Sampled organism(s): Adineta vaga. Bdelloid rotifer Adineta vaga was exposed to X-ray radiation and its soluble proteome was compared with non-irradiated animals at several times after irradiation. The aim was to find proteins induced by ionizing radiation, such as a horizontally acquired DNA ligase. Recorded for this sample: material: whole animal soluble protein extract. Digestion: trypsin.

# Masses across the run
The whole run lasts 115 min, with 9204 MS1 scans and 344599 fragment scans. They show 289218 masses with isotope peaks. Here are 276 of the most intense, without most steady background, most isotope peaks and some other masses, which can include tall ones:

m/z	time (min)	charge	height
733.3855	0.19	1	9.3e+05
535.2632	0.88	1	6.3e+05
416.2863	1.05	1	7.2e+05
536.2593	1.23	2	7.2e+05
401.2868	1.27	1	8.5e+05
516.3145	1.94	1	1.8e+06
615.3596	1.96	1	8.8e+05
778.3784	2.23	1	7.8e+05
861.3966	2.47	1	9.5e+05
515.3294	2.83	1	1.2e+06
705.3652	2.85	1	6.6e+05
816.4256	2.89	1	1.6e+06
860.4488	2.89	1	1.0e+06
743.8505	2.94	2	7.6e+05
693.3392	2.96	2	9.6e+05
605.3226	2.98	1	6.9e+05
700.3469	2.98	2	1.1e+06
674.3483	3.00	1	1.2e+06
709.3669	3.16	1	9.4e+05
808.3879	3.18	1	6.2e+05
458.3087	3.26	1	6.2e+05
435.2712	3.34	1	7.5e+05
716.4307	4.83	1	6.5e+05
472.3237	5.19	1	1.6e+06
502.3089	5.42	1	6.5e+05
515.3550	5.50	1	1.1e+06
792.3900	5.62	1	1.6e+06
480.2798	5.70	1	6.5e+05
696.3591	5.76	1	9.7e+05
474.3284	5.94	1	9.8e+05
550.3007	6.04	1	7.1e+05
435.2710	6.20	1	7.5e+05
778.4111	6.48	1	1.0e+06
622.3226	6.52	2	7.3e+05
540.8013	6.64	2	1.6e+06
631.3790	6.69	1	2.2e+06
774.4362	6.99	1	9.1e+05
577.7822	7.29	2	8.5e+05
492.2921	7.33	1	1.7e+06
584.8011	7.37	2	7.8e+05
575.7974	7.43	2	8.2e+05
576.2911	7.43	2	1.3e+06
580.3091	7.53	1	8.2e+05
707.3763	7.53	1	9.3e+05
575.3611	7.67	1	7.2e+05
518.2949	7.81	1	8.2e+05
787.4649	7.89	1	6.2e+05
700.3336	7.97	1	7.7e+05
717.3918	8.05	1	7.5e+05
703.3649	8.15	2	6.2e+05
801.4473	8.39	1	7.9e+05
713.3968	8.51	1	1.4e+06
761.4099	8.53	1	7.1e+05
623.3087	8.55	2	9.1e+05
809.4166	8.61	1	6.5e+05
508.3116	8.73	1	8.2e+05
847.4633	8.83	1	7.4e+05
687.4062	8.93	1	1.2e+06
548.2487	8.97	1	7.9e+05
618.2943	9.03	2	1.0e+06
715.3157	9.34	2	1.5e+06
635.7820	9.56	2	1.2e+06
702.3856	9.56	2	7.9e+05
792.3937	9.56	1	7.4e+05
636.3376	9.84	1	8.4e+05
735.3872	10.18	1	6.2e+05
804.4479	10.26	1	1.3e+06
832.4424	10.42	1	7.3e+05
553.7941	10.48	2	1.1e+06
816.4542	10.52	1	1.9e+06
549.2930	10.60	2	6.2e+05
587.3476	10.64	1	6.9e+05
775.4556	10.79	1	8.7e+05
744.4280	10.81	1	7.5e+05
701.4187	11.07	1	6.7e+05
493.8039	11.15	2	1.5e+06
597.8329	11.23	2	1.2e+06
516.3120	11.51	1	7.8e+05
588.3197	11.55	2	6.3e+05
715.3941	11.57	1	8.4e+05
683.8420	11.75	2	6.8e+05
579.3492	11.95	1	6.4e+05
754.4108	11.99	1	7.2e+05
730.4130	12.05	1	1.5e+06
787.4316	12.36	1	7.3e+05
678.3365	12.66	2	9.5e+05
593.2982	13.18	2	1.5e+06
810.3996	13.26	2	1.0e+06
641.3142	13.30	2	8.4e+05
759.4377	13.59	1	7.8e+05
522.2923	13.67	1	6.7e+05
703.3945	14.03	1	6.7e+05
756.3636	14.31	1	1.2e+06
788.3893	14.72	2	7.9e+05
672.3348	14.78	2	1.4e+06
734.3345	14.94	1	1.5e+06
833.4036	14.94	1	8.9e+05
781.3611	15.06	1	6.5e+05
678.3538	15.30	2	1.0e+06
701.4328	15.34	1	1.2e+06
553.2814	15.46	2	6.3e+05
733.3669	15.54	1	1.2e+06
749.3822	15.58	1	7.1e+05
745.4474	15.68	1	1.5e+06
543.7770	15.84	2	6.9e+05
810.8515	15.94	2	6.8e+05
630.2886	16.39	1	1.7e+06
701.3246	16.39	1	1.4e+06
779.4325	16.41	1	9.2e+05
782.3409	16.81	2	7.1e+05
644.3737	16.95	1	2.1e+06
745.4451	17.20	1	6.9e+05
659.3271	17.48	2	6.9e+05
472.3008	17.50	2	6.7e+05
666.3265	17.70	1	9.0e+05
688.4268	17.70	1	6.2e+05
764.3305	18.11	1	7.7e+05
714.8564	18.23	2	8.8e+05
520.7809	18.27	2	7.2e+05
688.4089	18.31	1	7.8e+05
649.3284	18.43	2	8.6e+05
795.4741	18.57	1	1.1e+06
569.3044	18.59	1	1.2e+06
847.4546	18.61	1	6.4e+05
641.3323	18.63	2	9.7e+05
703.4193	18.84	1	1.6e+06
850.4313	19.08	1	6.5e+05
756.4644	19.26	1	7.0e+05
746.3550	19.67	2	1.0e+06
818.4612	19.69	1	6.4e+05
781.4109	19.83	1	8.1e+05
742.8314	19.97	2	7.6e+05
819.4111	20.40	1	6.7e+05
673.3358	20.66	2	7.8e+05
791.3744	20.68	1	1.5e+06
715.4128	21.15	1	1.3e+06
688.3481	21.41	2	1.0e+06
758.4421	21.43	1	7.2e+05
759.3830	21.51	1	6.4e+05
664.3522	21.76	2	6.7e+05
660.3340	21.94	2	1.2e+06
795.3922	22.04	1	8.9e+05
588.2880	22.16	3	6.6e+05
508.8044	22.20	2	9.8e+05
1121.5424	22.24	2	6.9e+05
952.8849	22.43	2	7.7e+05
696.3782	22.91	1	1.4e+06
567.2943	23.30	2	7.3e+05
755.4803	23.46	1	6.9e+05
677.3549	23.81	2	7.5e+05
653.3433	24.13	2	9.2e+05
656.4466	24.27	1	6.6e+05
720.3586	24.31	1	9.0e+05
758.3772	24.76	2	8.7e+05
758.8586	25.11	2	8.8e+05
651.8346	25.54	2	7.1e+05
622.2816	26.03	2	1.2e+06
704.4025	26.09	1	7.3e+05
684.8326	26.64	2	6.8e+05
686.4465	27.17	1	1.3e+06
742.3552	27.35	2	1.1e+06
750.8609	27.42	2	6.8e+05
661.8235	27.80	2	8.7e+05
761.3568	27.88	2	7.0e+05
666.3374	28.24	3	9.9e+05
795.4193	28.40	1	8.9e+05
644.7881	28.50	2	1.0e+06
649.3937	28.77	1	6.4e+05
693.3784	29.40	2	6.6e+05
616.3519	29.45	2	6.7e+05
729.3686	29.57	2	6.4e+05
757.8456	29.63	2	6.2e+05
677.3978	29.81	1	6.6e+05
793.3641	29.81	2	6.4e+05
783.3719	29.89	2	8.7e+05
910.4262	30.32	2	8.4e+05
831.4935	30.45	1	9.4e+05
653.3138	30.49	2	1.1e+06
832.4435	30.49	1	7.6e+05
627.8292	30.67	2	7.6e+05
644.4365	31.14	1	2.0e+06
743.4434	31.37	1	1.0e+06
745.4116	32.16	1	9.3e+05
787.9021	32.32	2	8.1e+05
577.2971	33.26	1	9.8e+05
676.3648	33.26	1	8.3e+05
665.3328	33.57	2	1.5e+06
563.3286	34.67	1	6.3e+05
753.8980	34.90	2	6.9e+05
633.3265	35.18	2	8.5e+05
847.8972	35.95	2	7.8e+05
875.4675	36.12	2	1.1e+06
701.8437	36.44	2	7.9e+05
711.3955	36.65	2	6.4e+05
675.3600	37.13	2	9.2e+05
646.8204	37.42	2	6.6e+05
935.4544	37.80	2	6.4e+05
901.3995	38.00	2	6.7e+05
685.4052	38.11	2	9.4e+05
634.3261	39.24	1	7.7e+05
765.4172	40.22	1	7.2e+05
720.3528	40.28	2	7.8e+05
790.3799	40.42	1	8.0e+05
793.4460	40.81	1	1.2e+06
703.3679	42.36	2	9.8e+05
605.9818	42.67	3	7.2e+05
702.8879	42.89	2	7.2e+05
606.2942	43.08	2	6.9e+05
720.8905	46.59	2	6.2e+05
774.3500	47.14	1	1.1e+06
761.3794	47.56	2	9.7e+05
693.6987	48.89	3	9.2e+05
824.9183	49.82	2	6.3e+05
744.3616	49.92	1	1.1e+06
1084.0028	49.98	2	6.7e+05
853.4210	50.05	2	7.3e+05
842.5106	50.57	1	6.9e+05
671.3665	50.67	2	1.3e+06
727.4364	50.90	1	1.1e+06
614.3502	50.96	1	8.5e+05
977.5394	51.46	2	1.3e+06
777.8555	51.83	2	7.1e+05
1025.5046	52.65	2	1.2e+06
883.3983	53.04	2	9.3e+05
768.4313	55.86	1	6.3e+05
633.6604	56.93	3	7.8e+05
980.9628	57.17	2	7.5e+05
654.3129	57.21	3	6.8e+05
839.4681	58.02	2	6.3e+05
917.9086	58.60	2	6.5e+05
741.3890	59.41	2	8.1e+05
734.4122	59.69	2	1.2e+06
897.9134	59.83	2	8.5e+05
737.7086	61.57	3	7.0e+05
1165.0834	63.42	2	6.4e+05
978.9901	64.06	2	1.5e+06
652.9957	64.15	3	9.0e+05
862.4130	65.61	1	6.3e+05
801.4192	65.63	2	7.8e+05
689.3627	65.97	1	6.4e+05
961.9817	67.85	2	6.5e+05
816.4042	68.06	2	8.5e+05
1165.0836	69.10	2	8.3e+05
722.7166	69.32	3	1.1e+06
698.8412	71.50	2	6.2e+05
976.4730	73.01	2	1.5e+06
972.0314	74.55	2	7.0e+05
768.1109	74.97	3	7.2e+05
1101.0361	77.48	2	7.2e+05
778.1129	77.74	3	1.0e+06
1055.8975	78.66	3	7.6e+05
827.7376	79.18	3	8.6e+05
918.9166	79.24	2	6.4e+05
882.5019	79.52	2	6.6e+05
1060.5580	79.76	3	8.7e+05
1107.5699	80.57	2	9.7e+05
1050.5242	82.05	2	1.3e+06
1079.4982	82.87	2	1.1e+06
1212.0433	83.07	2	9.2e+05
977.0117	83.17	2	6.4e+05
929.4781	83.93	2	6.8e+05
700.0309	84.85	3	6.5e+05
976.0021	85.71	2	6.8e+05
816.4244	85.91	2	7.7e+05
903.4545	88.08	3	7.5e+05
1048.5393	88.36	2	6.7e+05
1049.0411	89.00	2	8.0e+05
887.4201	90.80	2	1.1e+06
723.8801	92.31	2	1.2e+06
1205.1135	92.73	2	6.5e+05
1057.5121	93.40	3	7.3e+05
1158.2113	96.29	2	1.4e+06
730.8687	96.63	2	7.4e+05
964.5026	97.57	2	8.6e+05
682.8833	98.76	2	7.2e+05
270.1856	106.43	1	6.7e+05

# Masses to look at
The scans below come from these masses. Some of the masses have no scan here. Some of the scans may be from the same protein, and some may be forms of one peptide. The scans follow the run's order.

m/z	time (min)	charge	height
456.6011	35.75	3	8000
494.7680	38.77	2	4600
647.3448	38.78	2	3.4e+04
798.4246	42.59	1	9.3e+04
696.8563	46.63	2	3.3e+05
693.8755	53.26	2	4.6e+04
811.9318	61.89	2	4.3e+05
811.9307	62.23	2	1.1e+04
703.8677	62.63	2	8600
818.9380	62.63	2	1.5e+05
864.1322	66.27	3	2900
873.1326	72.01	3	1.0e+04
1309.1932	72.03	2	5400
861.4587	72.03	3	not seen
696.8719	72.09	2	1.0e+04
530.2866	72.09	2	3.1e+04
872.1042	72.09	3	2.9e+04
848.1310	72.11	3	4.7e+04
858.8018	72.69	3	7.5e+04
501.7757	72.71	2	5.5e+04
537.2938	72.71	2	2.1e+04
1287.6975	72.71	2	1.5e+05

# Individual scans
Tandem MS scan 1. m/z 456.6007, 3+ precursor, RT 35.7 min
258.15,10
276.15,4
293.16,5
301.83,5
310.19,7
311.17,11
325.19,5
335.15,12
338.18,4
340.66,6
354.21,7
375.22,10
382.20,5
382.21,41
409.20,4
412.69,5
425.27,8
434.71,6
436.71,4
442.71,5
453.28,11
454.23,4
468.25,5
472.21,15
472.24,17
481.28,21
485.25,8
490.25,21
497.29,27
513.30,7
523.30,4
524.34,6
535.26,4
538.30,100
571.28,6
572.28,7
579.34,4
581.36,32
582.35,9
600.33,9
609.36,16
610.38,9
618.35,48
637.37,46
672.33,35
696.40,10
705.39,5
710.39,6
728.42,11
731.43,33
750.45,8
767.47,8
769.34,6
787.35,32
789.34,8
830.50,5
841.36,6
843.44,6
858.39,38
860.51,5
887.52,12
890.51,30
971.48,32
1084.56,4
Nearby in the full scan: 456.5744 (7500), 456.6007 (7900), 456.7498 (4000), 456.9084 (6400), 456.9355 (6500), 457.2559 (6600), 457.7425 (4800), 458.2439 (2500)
Best hit: QT(-18.01)VAVGVIKDVEK [85%]; or something else [15%]
Marked peaks: {"y3": 375.22, "y4": 490.25, "y5": 618.35, "y6": 731.43, "y7": 830.50, "y8": 887.52, "b3": 311.17, "b4": 382.21, "b5": 481.28, "b6": 538.30, "b7": 637.37, "b8": 750.45, "b10++": 497.29, "y2-H2O": 258.15, "y4-H2O": 472.24, "y5-H2O": 600.33, "b3-H2O": 293.16, "a4": 354.21, "a5": 453.28}

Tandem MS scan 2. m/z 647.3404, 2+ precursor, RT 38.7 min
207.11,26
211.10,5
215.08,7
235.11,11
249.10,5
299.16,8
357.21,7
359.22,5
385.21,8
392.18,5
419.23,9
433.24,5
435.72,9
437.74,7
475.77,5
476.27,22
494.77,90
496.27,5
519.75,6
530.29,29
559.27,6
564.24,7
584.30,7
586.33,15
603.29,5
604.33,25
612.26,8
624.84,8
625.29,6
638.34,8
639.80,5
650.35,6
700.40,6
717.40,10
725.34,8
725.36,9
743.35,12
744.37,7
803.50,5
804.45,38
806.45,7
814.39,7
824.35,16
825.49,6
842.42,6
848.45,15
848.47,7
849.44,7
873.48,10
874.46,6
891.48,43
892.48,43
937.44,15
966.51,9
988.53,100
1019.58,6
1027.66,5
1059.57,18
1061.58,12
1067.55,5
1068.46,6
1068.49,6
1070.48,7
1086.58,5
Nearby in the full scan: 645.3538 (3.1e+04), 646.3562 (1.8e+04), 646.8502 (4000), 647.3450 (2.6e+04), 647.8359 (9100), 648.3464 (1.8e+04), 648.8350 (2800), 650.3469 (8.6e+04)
Best hit: SFAPSSLQTEVK [99%]
Marked peaks: {"y4": 476.27, "y5": 604.33, "y7": 804.45, "y8": 891.48, "y9": 988.53, "y9++": 494.77, "y10": 1059.57, "y10++": 530.29, "b2": 235.11, "y3-H2O": 357.21, "y5-H2O": 586.33, "y6-NH3": 700.40, "y8-H2O": 873.48, "y8-NH3": 874.46, "a2": 207.11, "internal-PSSL": 385.21, "y8 M+1": 892.48}

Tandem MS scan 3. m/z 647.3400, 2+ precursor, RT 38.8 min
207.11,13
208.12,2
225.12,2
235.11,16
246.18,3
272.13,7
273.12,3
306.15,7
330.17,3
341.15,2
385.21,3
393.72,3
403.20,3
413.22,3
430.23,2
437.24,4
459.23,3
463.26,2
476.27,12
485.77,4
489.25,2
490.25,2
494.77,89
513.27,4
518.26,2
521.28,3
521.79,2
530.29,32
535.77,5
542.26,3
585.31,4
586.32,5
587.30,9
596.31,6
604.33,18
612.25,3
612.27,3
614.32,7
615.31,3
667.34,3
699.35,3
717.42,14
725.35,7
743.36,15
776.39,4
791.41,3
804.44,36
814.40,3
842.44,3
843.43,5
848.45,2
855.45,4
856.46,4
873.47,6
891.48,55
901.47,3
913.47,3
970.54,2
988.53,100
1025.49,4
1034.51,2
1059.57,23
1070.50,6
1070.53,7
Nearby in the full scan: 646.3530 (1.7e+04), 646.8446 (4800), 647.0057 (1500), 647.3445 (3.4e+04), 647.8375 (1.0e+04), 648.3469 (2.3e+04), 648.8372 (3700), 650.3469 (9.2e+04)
Same precursor as scan 2 and at about the same time. The peaks in common include scan 2's y4, y5, y7, y8, y9, y9++, y10 and y10++.
Best hit: SFAPSSLQTEVK [99%]
Marked peaks: {"y2": 246.18, "y4": 476.27, "y5": 604.33, "y6": 717.42, "y7": 804.44, "y8": 891.48, "y9": 988.53, "y9++": 494.77, "y10": 1059.57, "y10++": 530.29, "b2": 235.11, "b3": 306.15, "b4": 403.20, "y5-H2O": 586.32, "y5-NH3": 587.30, "y7-H2O++": 393.72, "y8-H2O": 873.47, "y8-H2O++": 437.24, "y9-H2O++": 485.77, "y10-H2O++": 521.28, "a2": 207.11, "internal-TEV": 330.17, "internal-PSSLQ": 513.27, "internal-PSSLQT": 614.32, "a2 M+1": 208.12}

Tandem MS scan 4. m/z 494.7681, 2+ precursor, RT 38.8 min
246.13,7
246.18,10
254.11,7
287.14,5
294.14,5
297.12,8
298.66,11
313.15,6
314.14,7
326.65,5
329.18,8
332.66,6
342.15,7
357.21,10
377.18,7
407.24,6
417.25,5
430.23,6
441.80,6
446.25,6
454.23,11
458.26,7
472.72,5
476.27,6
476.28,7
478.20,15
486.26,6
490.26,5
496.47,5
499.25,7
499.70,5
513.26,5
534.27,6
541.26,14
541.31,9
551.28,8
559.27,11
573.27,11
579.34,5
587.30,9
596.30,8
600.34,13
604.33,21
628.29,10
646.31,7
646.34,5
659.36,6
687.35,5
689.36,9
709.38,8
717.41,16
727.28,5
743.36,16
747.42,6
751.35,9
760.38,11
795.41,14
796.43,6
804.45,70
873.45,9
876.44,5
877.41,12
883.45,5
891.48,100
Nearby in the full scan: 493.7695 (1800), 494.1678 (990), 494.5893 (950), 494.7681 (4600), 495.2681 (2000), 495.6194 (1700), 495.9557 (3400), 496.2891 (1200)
Compared with scan 3, this peptide measures about 305.14 Da lighter. The peaks in common include scan 3's y2, y4, y5, y6, y7 and y8.
Best hit: PSSLQTEVK [99%]
Marked peaks: {"y2": 246.18, "y4": 476.27, "y5": 604.33, "y6": 717.41, "y7": 804.45, "y8": 891.48, "b5": 513.26, "b7": 743.36, "y3-H2O": 357.21, "y4-H2O": 458.26, "y5-NH3": 587.30, "y8-H2O": 873.45, "b3-H2O": 254.11, "b6-H2O": 596.30, "precursor-NH3++": 486.26, "internal-SLQ": 329.18, "internal-SLQT": 430.23}

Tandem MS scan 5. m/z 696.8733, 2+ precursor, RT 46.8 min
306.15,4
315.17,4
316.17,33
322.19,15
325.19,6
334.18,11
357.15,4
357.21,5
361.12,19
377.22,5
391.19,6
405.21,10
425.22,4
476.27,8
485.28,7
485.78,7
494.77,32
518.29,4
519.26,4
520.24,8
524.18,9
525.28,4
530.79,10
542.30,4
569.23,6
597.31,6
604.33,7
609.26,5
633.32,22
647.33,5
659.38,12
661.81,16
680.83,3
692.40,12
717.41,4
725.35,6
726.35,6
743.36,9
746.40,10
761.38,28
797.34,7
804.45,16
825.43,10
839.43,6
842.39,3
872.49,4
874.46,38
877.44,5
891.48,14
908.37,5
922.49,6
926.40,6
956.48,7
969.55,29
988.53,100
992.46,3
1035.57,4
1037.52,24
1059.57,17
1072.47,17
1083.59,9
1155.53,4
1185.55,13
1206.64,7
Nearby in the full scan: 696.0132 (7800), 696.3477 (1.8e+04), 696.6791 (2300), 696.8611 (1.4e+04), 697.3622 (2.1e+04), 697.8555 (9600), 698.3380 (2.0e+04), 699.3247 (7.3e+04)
Relative to scan 2, the neutral mass is about 99.07 Da heavier. Shared peaks include that scan's y4, y5, y7, y8, y9, y9++ and y10. Shifted by that mass: that scan's b2 to 334.18 (b3 here).
Best hit: VSFAPSSLQTEVK [99%]
Marked peaks: {"y4": 476.27, "y5": 604.33, "y6": 717.41, "y7": 804.45, "y8": 891.48, "y9": 988.53, "y9++": 494.77, "y10": 1059.57, "y11": 1206.64, "y12++": 647.33, "b3": 334.18, "b4": 405.21, "y3-H2O": 357.21, "y8-NH3": 874.46, "b3-H2O": 316.17, "a4": 377.22}

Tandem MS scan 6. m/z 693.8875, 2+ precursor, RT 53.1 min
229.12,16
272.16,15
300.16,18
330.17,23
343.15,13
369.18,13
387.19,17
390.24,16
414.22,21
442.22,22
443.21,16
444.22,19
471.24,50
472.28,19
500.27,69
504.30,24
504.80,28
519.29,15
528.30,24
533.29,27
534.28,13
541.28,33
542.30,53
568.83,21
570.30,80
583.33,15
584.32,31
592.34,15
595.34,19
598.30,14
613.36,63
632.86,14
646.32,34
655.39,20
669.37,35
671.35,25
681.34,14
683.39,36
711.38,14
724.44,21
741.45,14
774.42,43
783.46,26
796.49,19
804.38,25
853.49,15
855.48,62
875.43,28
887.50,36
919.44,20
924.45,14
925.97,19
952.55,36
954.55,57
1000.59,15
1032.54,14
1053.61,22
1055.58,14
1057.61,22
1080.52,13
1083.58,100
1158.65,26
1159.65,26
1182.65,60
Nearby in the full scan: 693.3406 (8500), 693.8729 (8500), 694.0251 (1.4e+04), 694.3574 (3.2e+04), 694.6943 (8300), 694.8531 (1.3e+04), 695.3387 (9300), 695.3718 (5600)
Best hit: VETGILKPNMVVS [99%]
Marked peaks: {"y6": 646.32, "y7": 774.42, "y8": 887.50, "y9": 1000.59, "y10": 1057.61, "y11": 1158.65, "b2": 229.12, "b3": 330.17, "b4": 387.19, "b5": 500.27, "b6": 613.36, "b7": 741.45, "b9": 952.55, "b10": 1083.58, "b10++": 542.30, "b11": 1182.65, "b4-H2O": 369.18, "b6-H2O": 595.34, "b10-H2O++": 533.29, "a5": 472.28, "internal-TGI": 272.16, "internal-KPNM": 471.24, "internal-PNMVV": 541.28, "y11 M+1": 1159.65}

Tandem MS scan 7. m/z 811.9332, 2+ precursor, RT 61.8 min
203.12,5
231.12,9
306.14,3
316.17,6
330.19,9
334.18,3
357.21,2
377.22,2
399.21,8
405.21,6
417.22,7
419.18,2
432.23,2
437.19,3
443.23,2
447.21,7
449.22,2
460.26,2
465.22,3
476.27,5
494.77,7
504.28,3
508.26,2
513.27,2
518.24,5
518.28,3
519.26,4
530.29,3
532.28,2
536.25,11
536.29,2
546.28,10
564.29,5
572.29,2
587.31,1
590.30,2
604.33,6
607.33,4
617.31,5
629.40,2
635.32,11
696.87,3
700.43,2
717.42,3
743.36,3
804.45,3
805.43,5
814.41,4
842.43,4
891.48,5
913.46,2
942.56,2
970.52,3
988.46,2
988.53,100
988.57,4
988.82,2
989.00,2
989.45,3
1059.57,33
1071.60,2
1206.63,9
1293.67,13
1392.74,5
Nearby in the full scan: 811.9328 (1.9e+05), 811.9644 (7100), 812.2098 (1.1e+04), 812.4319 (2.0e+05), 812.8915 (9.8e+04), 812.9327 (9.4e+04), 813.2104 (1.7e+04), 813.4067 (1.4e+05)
Compared with scan 5, the neutral mass is about 230.12 Da heavier. Recurring here: that scan's y5, y6, y7, y8, y9, y9++, y10 and y11. Moved by the same mass: scan 5's b3 to 564.29 (b5 here), b4 to 635.32 (b6 here).
Best hit: MVVSFAPSSLQTEVK [99%]
Marked peaks: {"y4": 476.27, "y5": 604.33, "y6": 717.42, "y7": 804.45, "y8": 891.48, "y9": 988.53, "y9++": 494.77, "y10": 1059.57, "y10++": 530.29, "y11": 1206.63, "y12": 1293.67, "y13": 1392.74, "y13++": 696.87, "b2": 231.12, "b3": 330.19, "b4": 417.22, "b5": 564.29, "b6": 635.32, "y5-NH3": 587.31, "y9-H2O": 970.52, "b4-H2O": 399.21, "b5-H2O": 546.28, "b6-H2O": 617.31, "a2": 203.12, "a5": 536.29, "a6": 607.33, "internal-SFA": 306.14, "internal-FAP": 316.17, "internal-VSF": 334.18, "internal-VSFA": 405.21, "internal-PSSLQ": 513.27}

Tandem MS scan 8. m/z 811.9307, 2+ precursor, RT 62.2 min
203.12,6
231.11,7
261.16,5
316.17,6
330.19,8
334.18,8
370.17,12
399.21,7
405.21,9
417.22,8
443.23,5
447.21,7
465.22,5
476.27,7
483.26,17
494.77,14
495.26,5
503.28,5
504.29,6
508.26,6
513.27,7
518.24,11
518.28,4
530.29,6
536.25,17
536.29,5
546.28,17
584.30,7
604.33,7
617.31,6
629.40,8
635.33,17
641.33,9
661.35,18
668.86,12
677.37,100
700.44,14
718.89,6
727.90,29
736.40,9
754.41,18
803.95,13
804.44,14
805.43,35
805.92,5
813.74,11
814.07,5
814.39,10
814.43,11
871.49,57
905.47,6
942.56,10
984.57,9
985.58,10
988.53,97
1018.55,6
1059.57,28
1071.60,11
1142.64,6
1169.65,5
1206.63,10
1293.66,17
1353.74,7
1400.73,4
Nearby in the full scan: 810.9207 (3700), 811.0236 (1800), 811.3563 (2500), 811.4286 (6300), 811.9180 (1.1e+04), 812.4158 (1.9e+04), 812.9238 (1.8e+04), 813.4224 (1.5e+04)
The same precursor as scan 7 and at about the same time. The peaks in common include scan 7's y5, y7, y9, y9++, y10, y10++, y11 and y12.
Best hit: MVVSFAPSSLQTEVK [99%]
Marked peaks: {"y4": 476.27, "y5": 604.33, "y7": 804.44, "y9": 988.53, "y9++": 494.77, "y10": 1059.57, "y10++": 530.29, "y11": 1206.63, "y12": 1293.66, "b2": 231.11, "b3": 330.19, "b4": 417.22, "b6": 635.33, "b4-H2O": 399.21, "b5-H2O": 546.28, "b6-H2O": 617.31, "a2": 203.12, "internal-FAP": 316.17, "internal-VSF": 334.18, "internal-VSFA": 405.21, "internal-PSSLQ": 513.27}

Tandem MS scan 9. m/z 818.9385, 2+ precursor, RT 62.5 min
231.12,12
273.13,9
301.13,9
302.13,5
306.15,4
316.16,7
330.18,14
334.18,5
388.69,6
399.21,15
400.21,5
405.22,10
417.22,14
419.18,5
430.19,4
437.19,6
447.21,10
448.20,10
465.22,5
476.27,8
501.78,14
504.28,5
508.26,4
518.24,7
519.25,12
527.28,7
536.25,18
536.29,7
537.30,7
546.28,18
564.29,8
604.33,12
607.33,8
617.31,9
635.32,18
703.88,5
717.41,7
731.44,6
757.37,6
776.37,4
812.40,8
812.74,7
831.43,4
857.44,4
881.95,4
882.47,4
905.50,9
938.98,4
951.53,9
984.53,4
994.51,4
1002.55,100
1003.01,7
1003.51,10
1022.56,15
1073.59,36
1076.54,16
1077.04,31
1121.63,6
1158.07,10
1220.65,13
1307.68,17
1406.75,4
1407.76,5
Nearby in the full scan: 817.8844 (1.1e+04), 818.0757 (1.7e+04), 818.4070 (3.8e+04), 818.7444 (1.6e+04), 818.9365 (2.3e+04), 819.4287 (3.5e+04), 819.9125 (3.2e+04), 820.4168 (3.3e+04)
Best hit: MVVSFAPSTLQTEVK [99%]
Marked peaks: {"y4": 476.27, "y5": 604.33, "y6": 717.41, "y8": 905.50, "y9": 1002.55, "y9++": 501.78, "y10": 1073.59, "y10++": 537.30, "y11": 1220.65, "y12": 1307.68, "y13": 1406.75, "y13++": 703.88, "b2": 231.12, "b3": 330.18, "b4": 417.22, "b5": 564.29, "b6": 635.32, "y9-H2O": 984.53, "b4-H2O": 399.21, "b5-H2O": 546.28, "b6-H2O": 617.31, "a5": 536.29, "a6": 607.33, "internal-SFA": 306.15, "internal-FAP": 316.16, "internal-VSFA": 405.22, "internal-PSTLQ": 527.28, "y13 M+1": 1407.76}

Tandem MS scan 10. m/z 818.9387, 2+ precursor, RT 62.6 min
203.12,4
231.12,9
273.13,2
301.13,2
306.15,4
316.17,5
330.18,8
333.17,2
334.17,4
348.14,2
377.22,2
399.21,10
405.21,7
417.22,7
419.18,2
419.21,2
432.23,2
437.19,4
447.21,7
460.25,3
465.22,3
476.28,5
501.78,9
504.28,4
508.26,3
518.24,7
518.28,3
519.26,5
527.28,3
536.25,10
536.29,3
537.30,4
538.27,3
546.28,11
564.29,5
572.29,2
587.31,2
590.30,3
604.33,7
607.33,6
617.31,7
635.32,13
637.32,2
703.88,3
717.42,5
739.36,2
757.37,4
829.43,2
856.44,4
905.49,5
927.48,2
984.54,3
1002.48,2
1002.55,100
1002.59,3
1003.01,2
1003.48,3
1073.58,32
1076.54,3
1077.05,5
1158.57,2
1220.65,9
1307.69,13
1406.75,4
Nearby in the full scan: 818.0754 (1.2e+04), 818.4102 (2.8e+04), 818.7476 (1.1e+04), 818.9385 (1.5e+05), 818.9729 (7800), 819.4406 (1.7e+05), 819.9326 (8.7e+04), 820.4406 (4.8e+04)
The same precursor as scan 9 and at about the same time. The peaks in common include that scan's y9, y9++, y10, y10++, y11, y12, y13 and y13++.
Best hit: MVVSFAPSTLQTEVK [99%]
Marked peaks: {"y4": 476.28, "y5": 604.33, "y6": 717.42, "y8": 905.49, "y9": 1002.55, "y9++": 501.78, "y10": 1073.58, "y10++": 537.30, "y11": 1220.65, "y12": 1307.69, "y13": 1406.75, "y13++": 703.88, "b2": 231.12, "b3": 330.18, "b4": 417.22, "b5": 564.29, "b6": 635.32, "y5-NH3": 587.31, "y9-H2O": 984.54, "b4-H2O": 399.21, "b5-H2O": 546.28, "b6-H2O": 617.31, "a2": 203.12, "a5": 536.29, "a6": 607.33, "internal-SFA": 306.15, "internal-FAP": 316.17, "internal-VSF": 334.17, "internal-VSFA": 405.21, "internal-PSTLQ": 527.28}

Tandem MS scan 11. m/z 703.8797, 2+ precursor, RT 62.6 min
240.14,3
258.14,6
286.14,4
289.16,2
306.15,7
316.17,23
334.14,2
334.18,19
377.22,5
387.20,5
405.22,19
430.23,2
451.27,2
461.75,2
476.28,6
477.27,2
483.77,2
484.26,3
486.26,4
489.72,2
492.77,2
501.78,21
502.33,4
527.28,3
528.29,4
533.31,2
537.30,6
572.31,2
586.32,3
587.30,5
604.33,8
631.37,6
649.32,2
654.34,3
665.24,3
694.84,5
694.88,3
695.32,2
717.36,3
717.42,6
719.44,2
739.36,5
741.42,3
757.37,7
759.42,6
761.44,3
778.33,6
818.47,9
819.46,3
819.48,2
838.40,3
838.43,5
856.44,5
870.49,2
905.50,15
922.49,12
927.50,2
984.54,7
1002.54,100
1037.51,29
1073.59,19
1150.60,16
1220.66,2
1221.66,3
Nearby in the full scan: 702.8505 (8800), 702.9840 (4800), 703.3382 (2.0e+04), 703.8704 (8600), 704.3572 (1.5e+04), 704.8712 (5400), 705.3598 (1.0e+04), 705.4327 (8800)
Relative to scan 9, this peptide measures about 230.12 Da lighter. The two peak together, so the shorter may have broken off the longer in the ion source. Recurring here: that scan's y5, y6, y8, y9, y9++, y10, y10++ and y11. Moved by the same mass: scan 9's b5 to 334.18 (b3 here), b6 to 405.22 (b4 here).
Best hit: VSFAPSTLQTEVK [99%]
Marked peaks: {"y4": 476.28, "y5": 604.33, "y6": 717.42, "y7": 818.47, "y8": 905.50, "y9": 1002.54, "y9++": 501.78, "y10": 1073.59, "y10++": 537.30, "y11": 1220.66, "y12++": 654.34, "b3": 334.18, "b4": 405.22, "y5-H2O": 586.32, "y5-NH3": 587.30, "y9-H2O": 984.54, "y9-H2O++": 492.77, "y10-H2O++": 528.29, "b3-H2O": 316.17, "b4-H2O": 387.20, "b5-H2O": 484.26, "precursor-H2O++": 694.88, "internal-PST": 286.14, "internal-SFA": 306.15, "internal-STLQ": 430.23, "internal-PSTLQ": 527.28, "y11 M+1": 1221.66}

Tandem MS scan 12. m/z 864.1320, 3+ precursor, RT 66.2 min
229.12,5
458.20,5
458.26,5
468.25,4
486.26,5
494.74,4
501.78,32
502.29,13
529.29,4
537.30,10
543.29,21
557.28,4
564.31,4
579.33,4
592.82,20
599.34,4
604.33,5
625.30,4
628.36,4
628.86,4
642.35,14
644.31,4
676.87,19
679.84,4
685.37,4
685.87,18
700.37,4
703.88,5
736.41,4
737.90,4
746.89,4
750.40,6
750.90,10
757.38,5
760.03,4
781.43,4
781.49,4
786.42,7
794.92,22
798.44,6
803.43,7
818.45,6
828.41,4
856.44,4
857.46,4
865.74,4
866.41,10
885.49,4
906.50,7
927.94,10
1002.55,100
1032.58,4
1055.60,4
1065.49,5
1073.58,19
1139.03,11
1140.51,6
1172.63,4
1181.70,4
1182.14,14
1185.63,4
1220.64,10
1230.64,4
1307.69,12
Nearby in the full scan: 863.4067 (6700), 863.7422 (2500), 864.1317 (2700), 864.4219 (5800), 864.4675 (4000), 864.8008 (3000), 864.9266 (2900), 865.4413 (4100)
Best hit: unknown

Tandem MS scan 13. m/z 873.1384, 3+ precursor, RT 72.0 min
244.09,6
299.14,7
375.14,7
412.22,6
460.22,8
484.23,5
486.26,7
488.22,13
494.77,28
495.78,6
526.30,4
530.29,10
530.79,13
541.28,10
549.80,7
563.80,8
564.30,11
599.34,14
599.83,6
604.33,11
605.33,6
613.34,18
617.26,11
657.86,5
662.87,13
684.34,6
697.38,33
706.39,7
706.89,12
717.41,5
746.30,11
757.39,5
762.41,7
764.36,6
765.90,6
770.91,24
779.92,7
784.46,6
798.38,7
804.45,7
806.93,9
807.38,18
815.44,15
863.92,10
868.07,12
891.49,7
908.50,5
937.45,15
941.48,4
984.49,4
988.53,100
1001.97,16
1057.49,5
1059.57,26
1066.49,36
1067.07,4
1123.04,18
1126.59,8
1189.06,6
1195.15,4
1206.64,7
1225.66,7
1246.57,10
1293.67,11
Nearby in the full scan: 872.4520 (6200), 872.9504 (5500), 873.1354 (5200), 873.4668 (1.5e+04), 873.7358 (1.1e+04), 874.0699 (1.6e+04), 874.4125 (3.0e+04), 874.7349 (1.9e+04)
Compared with scan 7, this peptide measures about 994.54 Da heavier. The peaks in common include that scan's y7, y8, y9, y9++, y10, y10++, y11 and y12. Shifted by that mass: scan 7's b2 to 1225.66 (b11 here).
Best hit: VETGVLK(+57.02)PNMVVSFAPSSLQTEVK [85%]; or something else [15%]
Marked peaks: {"y5": 604.33, "y6": 717.41, "y7": 804.45, "y8": 891.49, "y9": 988.53, "y9++": 494.77, "y10": 1059.57, "y10++": 530.29, "y11": 1206.64, "y12": 1293.67, "y22++": 1195.15, "b5": 486.26, "b6": 599.34, "b7": 784.46, "b10": 1126.59, "b10++": 563.80, "b11": 1225.66, "b11++": 613.34, "b12++": 662.87, "b13++": 706.39, "b14++": 779.92, "b15++": 815.44, "b13-H2O++": 697.38, "b14-H2O++": 770.91, "b15-NH3++": 806.93, "b10++ M+1": 564.30, "b13++ M+1": 706.89}

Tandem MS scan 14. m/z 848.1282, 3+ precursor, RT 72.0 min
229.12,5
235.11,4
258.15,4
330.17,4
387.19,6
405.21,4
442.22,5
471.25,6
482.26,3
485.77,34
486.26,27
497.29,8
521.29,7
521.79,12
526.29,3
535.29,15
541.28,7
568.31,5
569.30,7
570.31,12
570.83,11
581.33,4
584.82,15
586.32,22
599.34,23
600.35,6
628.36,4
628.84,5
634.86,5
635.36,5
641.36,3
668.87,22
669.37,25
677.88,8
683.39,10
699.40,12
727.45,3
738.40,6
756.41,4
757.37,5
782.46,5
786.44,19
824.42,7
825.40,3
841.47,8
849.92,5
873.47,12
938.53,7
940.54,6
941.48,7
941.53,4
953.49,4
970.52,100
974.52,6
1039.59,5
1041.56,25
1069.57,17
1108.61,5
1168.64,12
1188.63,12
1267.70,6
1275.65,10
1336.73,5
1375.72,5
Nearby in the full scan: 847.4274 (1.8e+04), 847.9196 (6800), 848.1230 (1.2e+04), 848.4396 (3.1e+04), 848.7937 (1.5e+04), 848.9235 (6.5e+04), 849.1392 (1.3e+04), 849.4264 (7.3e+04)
Best hit: VETGVLKPNMVVSFAPSSLQT(-18.01)EVK [60%]; or VETGVLKPNMVVSFAPSSLQTE(-18.01)VK [30%]
Marked peaks under the best match: {"y5": 586.32, "y6": 699.40, "y7": 786.44, "y8": 873.47, "y9": 970.52, "y9++": 485.77, "y10": 1041.56, "y10++": 521.29, "y11": 1188.63, "y12": 1275.65, "y21+++": 738.40, "b2": 229.12, "b3": 330.17, "b4": 387.19, "b5": 486.26, "b6": 599.34, "b7": 727.45, "b9": 938.53, "b10": 1069.57, "b10++": 535.29, "b11": 1168.64, "b11++": 584.82, "b12": 1267.70, "b13++": 677.88, "y5-H2O": 568.31, "y5-NH3": 569.30, "y9-NH3": 953.49, "b6-H2O": 581.33, "b10-H2O++": 526.29, "b13-H2O": 1336.73, "b13-H2O++": 668.87, "internal-SF": 235.11, "internal-TGV": 258.15, "internal-VSFA": 405.21, "internal-PNMV": 442.22, "internal-PNMVV": 541.28, "b13-H2O++ M+1": 669.37}

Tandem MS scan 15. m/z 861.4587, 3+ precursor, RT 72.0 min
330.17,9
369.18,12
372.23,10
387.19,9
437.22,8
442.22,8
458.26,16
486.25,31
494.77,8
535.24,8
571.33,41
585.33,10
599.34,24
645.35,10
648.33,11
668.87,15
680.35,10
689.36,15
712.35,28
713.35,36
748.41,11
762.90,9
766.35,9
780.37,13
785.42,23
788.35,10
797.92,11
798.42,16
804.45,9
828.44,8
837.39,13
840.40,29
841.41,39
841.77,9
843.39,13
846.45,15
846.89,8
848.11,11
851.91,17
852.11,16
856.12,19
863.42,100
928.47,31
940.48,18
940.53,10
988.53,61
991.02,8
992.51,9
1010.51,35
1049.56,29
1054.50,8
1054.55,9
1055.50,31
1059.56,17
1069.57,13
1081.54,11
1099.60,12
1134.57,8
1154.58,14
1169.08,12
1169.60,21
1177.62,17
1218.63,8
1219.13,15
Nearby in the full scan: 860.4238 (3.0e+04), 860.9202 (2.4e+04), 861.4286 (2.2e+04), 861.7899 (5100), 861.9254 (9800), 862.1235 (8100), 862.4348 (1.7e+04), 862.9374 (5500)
Best hit: not identified

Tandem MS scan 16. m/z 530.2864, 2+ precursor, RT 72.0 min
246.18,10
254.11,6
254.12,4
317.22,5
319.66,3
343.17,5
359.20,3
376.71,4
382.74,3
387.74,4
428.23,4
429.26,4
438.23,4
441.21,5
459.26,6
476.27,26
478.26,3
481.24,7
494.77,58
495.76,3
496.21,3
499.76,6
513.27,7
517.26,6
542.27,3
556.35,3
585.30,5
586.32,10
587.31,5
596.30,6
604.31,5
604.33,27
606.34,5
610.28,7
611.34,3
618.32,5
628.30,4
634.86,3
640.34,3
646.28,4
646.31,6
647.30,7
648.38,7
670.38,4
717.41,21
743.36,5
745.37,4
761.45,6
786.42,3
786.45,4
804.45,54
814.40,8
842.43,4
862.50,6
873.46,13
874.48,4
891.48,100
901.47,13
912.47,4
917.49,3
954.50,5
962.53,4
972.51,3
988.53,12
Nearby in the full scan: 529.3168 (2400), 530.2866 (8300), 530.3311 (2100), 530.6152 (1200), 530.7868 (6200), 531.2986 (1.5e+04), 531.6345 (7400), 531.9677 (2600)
Against scan 4, the neutral mass is about 71.04 Da heavier. Recurring here: scan 4's y2, y4, y5, y6, y7 and y8. Moved by the same mass: that scan's b7 to 814.40 (b8 here).
Best hit: APSSLQTEVK [99%]
Marked peaks: {"y2": 246.18, "y4": 476.27, "y5": 604.33, "y6": 717.41, "y7": 804.45, "y8": 891.48, "y9": 988.53, "y9++": 494.77, "b4": 343.17, "b8": 814.40, "y5-H2O": 586.32, "y5-NH3": 587.31, "y7-H2O": 786.45, "y8-H2O": 873.46, "b5-H2O": 438.23, "internal-PSSLQ": 513.27}

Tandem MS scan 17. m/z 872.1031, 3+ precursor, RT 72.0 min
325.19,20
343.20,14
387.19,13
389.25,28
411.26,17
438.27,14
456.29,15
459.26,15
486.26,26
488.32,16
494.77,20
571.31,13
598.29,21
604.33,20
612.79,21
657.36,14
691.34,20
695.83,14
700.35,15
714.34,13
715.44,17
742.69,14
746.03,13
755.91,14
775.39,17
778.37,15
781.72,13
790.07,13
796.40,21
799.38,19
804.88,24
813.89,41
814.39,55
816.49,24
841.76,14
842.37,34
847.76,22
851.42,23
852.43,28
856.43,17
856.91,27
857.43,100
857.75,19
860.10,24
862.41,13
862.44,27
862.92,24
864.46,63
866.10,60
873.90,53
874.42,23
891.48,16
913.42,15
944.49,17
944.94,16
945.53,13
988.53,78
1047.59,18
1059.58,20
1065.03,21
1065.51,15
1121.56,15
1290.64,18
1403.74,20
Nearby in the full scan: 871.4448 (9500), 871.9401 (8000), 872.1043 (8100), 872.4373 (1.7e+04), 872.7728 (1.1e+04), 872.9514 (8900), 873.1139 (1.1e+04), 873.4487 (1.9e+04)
Best hit: not identified

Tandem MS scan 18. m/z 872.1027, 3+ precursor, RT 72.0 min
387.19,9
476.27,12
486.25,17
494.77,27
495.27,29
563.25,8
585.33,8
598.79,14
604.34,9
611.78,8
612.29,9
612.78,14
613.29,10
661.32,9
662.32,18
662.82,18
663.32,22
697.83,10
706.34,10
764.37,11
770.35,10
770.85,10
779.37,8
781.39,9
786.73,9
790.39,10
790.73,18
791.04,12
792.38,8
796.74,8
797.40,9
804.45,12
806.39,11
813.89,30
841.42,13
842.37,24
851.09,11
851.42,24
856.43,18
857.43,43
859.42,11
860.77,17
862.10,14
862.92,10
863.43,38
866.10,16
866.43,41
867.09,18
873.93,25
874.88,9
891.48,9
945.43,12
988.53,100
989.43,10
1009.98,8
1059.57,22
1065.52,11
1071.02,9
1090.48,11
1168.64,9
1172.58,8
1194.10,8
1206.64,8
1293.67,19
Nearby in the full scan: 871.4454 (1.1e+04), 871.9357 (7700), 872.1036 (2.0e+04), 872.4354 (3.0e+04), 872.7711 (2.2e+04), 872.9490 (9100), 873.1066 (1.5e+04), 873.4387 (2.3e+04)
Best hit: VETGVLKPNM(+15.99)VVSFAPSSLQTEVK and a calcium ion in place of two protons (+37.947 Da), position not fixed by the fragments [35%]; or something else [65%]
Marked peaks: {"y4": 476.27, "y5": 604.34, "y7": 804.45, "y8": 891.48, "y9": 988.53, "y9++": 494.77, "y10": 1059.57, "y11": 1206.64, "y12": 1293.67, "b11++": 611.78, "b12++": 661.32, "b15++": 813.89, "y9-NH3++": 486.25, "precursor-H2O+++": 866.10, "precursor-NH3+++": 866.43, "y9++ M+1": 495.27}

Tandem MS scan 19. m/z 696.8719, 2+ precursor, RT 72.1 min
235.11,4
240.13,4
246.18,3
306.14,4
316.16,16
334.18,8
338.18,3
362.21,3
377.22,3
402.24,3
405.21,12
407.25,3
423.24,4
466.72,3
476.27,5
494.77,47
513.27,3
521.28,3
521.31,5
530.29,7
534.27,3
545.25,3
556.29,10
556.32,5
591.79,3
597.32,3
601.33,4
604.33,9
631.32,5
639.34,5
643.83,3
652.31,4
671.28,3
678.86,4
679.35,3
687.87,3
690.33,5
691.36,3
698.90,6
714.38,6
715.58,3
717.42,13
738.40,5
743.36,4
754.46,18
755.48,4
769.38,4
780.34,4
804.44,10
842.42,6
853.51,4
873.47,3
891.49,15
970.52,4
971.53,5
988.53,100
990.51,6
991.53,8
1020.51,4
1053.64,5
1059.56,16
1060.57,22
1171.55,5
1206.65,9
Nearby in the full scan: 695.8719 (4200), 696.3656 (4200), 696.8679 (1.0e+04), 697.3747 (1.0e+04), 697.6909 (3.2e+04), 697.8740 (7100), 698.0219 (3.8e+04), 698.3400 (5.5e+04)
The same precursor as scan 5, but 25 min later. Shared peaks include that scan's y5, y6, y7, y8, y9, y9++, y10 and y11.
Best hit: VSFAPSSLQTEVK [99%]
Marked peaks: {"y2": 246.18, "y4": 476.27, "y5": 604.33, "y6": 717.42, "y7": 804.44, "y8": 891.49, "y9": 988.53, "y9++": 494.77, "y10": 1059.56, "y10++": 530.29, "y11": 1206.65, "b3": 334.18, "b4": 405.21, "y8-H2O": 873.47, "y9-H2O": 970.52, "y10-H2O++": 521.28, "b3-H2O": 316.16, "precursor-H2O++": 687.87, "internal-SF": 235.11, "internal-SFA": 306.14}

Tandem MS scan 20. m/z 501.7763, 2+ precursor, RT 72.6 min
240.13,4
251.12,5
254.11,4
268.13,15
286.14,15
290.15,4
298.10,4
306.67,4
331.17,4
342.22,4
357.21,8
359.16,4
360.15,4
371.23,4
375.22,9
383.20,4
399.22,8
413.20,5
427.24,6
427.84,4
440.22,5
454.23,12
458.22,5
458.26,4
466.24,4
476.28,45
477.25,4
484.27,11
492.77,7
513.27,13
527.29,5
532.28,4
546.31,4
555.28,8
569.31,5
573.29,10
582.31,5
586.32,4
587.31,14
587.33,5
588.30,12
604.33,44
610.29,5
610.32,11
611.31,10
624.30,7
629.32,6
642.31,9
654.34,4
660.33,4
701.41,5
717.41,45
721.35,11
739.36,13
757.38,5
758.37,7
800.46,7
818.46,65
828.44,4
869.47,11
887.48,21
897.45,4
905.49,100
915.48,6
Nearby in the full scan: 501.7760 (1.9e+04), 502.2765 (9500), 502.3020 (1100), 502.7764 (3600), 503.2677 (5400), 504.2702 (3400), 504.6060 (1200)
Best hit: PSTIQTEVK [50%]; or PSTLQTEVK [50%]
Marked peaks under the best match: {"y3": 375.22, "y4": 476.28, "y5": 604.33, "y6": 717.41, "y7": 818.46, "y8": 905.49, "b3": 286.14, "b4": 399.22, "b5": 527.29, "b7": 757.38, "y3-H2O": 357.21, "y4-H2O": 458.26, "y5-H2O": 586.32, "y5-NH3": 587.31, "y7-H2O": 800.46, "y8-H2O": 887.48, "b3-H2O": 268.13, "b6-H2O": 610.32, "b6-NH3": 611.31, "b7-H2O": 739.36, "a4": 371.23, "precursor-H2O++": 492.77, "internal-QTE": 359.16, "internal-QTEV": 458.22}

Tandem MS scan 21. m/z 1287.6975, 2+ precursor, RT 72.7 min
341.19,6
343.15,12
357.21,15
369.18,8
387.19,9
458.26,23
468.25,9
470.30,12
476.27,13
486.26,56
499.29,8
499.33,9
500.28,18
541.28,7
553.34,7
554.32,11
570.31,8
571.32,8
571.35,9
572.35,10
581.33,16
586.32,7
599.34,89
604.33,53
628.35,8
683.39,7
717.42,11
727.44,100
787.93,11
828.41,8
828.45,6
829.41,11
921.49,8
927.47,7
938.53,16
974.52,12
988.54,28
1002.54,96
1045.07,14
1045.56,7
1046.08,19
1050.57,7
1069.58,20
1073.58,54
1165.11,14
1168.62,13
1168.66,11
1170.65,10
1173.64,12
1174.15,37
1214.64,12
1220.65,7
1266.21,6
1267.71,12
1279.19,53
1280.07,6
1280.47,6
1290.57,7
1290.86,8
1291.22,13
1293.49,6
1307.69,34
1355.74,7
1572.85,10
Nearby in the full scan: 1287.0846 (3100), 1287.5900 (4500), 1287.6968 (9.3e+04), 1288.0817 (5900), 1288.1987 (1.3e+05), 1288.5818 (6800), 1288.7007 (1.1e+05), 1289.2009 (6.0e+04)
Best hit: no peptide assigned

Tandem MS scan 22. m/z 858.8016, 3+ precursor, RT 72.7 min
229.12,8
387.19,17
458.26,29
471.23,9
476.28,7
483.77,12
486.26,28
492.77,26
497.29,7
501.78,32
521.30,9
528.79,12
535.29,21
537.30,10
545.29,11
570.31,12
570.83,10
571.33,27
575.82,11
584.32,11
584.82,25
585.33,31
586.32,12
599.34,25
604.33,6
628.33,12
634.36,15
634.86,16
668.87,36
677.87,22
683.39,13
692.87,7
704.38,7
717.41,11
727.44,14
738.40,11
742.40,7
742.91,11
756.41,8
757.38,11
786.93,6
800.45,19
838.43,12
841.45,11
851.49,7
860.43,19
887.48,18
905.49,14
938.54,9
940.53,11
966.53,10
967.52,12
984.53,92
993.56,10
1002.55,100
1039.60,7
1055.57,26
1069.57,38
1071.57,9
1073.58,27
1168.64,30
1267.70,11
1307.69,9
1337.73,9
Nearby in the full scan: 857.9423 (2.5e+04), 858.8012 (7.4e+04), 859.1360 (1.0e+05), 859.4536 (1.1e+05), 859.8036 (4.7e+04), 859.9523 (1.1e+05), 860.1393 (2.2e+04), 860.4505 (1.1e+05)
Best hit: unknown

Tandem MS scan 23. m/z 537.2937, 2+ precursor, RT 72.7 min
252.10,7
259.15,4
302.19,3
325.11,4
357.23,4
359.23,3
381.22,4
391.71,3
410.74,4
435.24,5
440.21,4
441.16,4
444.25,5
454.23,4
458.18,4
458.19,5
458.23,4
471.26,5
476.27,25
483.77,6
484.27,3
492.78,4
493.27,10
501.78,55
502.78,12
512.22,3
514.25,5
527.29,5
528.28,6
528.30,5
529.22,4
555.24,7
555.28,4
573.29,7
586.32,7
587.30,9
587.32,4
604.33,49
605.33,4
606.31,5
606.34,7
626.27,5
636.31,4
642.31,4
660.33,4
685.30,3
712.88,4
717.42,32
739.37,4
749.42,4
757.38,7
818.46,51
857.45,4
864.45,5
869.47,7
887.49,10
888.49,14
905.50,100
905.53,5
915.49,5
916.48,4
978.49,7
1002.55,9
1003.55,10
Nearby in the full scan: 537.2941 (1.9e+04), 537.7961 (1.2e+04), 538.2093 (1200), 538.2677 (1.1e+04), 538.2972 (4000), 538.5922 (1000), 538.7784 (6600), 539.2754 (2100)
Best hit: APSTIQTEVK [50%]; or APSTLQTEVK [50%]
Marked peaks under the best match: {"y4": 476.27, "y5": 604.33, "y6": 717.42, "y7": 818.46, "y8": 905.50, "y9": 1002.55, "y9++": 501.78, "y5-H2O": 586.32, "y5-NH3": 587.30, "y8-H2O": 887.49, "y8-H2O++": 444.25, "y9-H2O++": 492.78, "y9-NH3++": 493.27, "precursor-H2O++": 528.30, "internal-QTEV": 458.23, "internal-PSTIQ": 527.29}

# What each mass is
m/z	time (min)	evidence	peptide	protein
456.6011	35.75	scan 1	QT(-18.01)VAVGVIKDVEK	a variant or close relative of Elongation factor 1-alpha (A0A815LK59)
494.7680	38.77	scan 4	PSSLQTEVK	a variant or close relative of Elongation factor 1-alpha (A0A815LK59)
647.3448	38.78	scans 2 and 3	SFAPSSLQTEVK	a variant or close relative of Elongation factor 1-alpha (A0A815LK59)
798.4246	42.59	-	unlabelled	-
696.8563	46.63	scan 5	VSFAPSSLQTEVK	a variant or close relative of Elongation factor 1-alpha (A0A815LK59)
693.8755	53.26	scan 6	VETGILKPNMVVS	a variant or close relative of Elongation factor 1-alpha (A0A815LK59)
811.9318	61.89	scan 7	MVVSFAPSSLQTEVK	a variant or close relative of Elongation factor 1-alpha (A0A815LK59)
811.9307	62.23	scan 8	MVVSFAPSSLQTEVK	a variant or close relative of Elongation factor 1-alpha (A0A815LK59)
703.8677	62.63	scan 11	VSFAPSTLQTEVK	a variant or close relative of Elongation factor 1-alpha (A0A815LK59)
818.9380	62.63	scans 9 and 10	MVVSFAPSTLQTEVK	a variant or close relative of Elongation factor 1-alpha (A0A815LK59)
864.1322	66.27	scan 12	unlabelled	-
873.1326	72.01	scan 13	VETGVLK(+57.02)PNMVVSFAPSSLQTEVK	a variant or close relative of Elongation factor 1-alpha (A0A815LK59)
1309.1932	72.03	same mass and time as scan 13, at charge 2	VETGVLK(+57.02)PNMVVSFAPSSLQTEVK	a variant or close relative of Elongation factor 1-alpha (A0A815LK59)
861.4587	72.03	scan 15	unlabelled	-
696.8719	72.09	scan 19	VSFAPSSLQTEVK	a variant or close relative of Elongation factor 1-alpha (A0A815LK59)
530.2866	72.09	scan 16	APSSLQTEVK	a variant or close relative of Elongation factor 1-alpha (A0A815LK59)
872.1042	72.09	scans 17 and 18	VETGVLKPNM(+15.99)VVSFAPSSLQTEVK with a calcium ion in place of two protons (+37.947 Da) (unlocalised) (only a guess)	a variant or close relative of Elongation factor 1-alpha (A0A815LK59), if the peptide is right
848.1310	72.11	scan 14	VETGVLKPNMVVSFAPSSLQT(-18.01)EVK (site uncertain)	a variant or close relative of Elongation factor 1-alpha (A0A815LK59)
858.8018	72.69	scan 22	unlabelled	-
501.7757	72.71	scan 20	PSTIQTEVK (I or L uncertain)	a variant or close relative of Elongation factor 1-alpha (A0A815LK59)
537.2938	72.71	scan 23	APSTIQTEVK (I or L uncertain)	a variant or close relative of Elongation factor 1-alpha (A0A815LK59)
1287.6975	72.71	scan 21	unlabelled	-

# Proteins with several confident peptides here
- Scans 1, 2, 3, 4, 5, 6, 7, 8, 9, 10, 11, 13, 14, 16, 19, 20 and 23: 12 peptides of Elongation factor 1-alpha (EDS130_LOCUS36439, A0A815LK59, Adineta ricciae) or of its close relatives. Scan 18 may belong here too.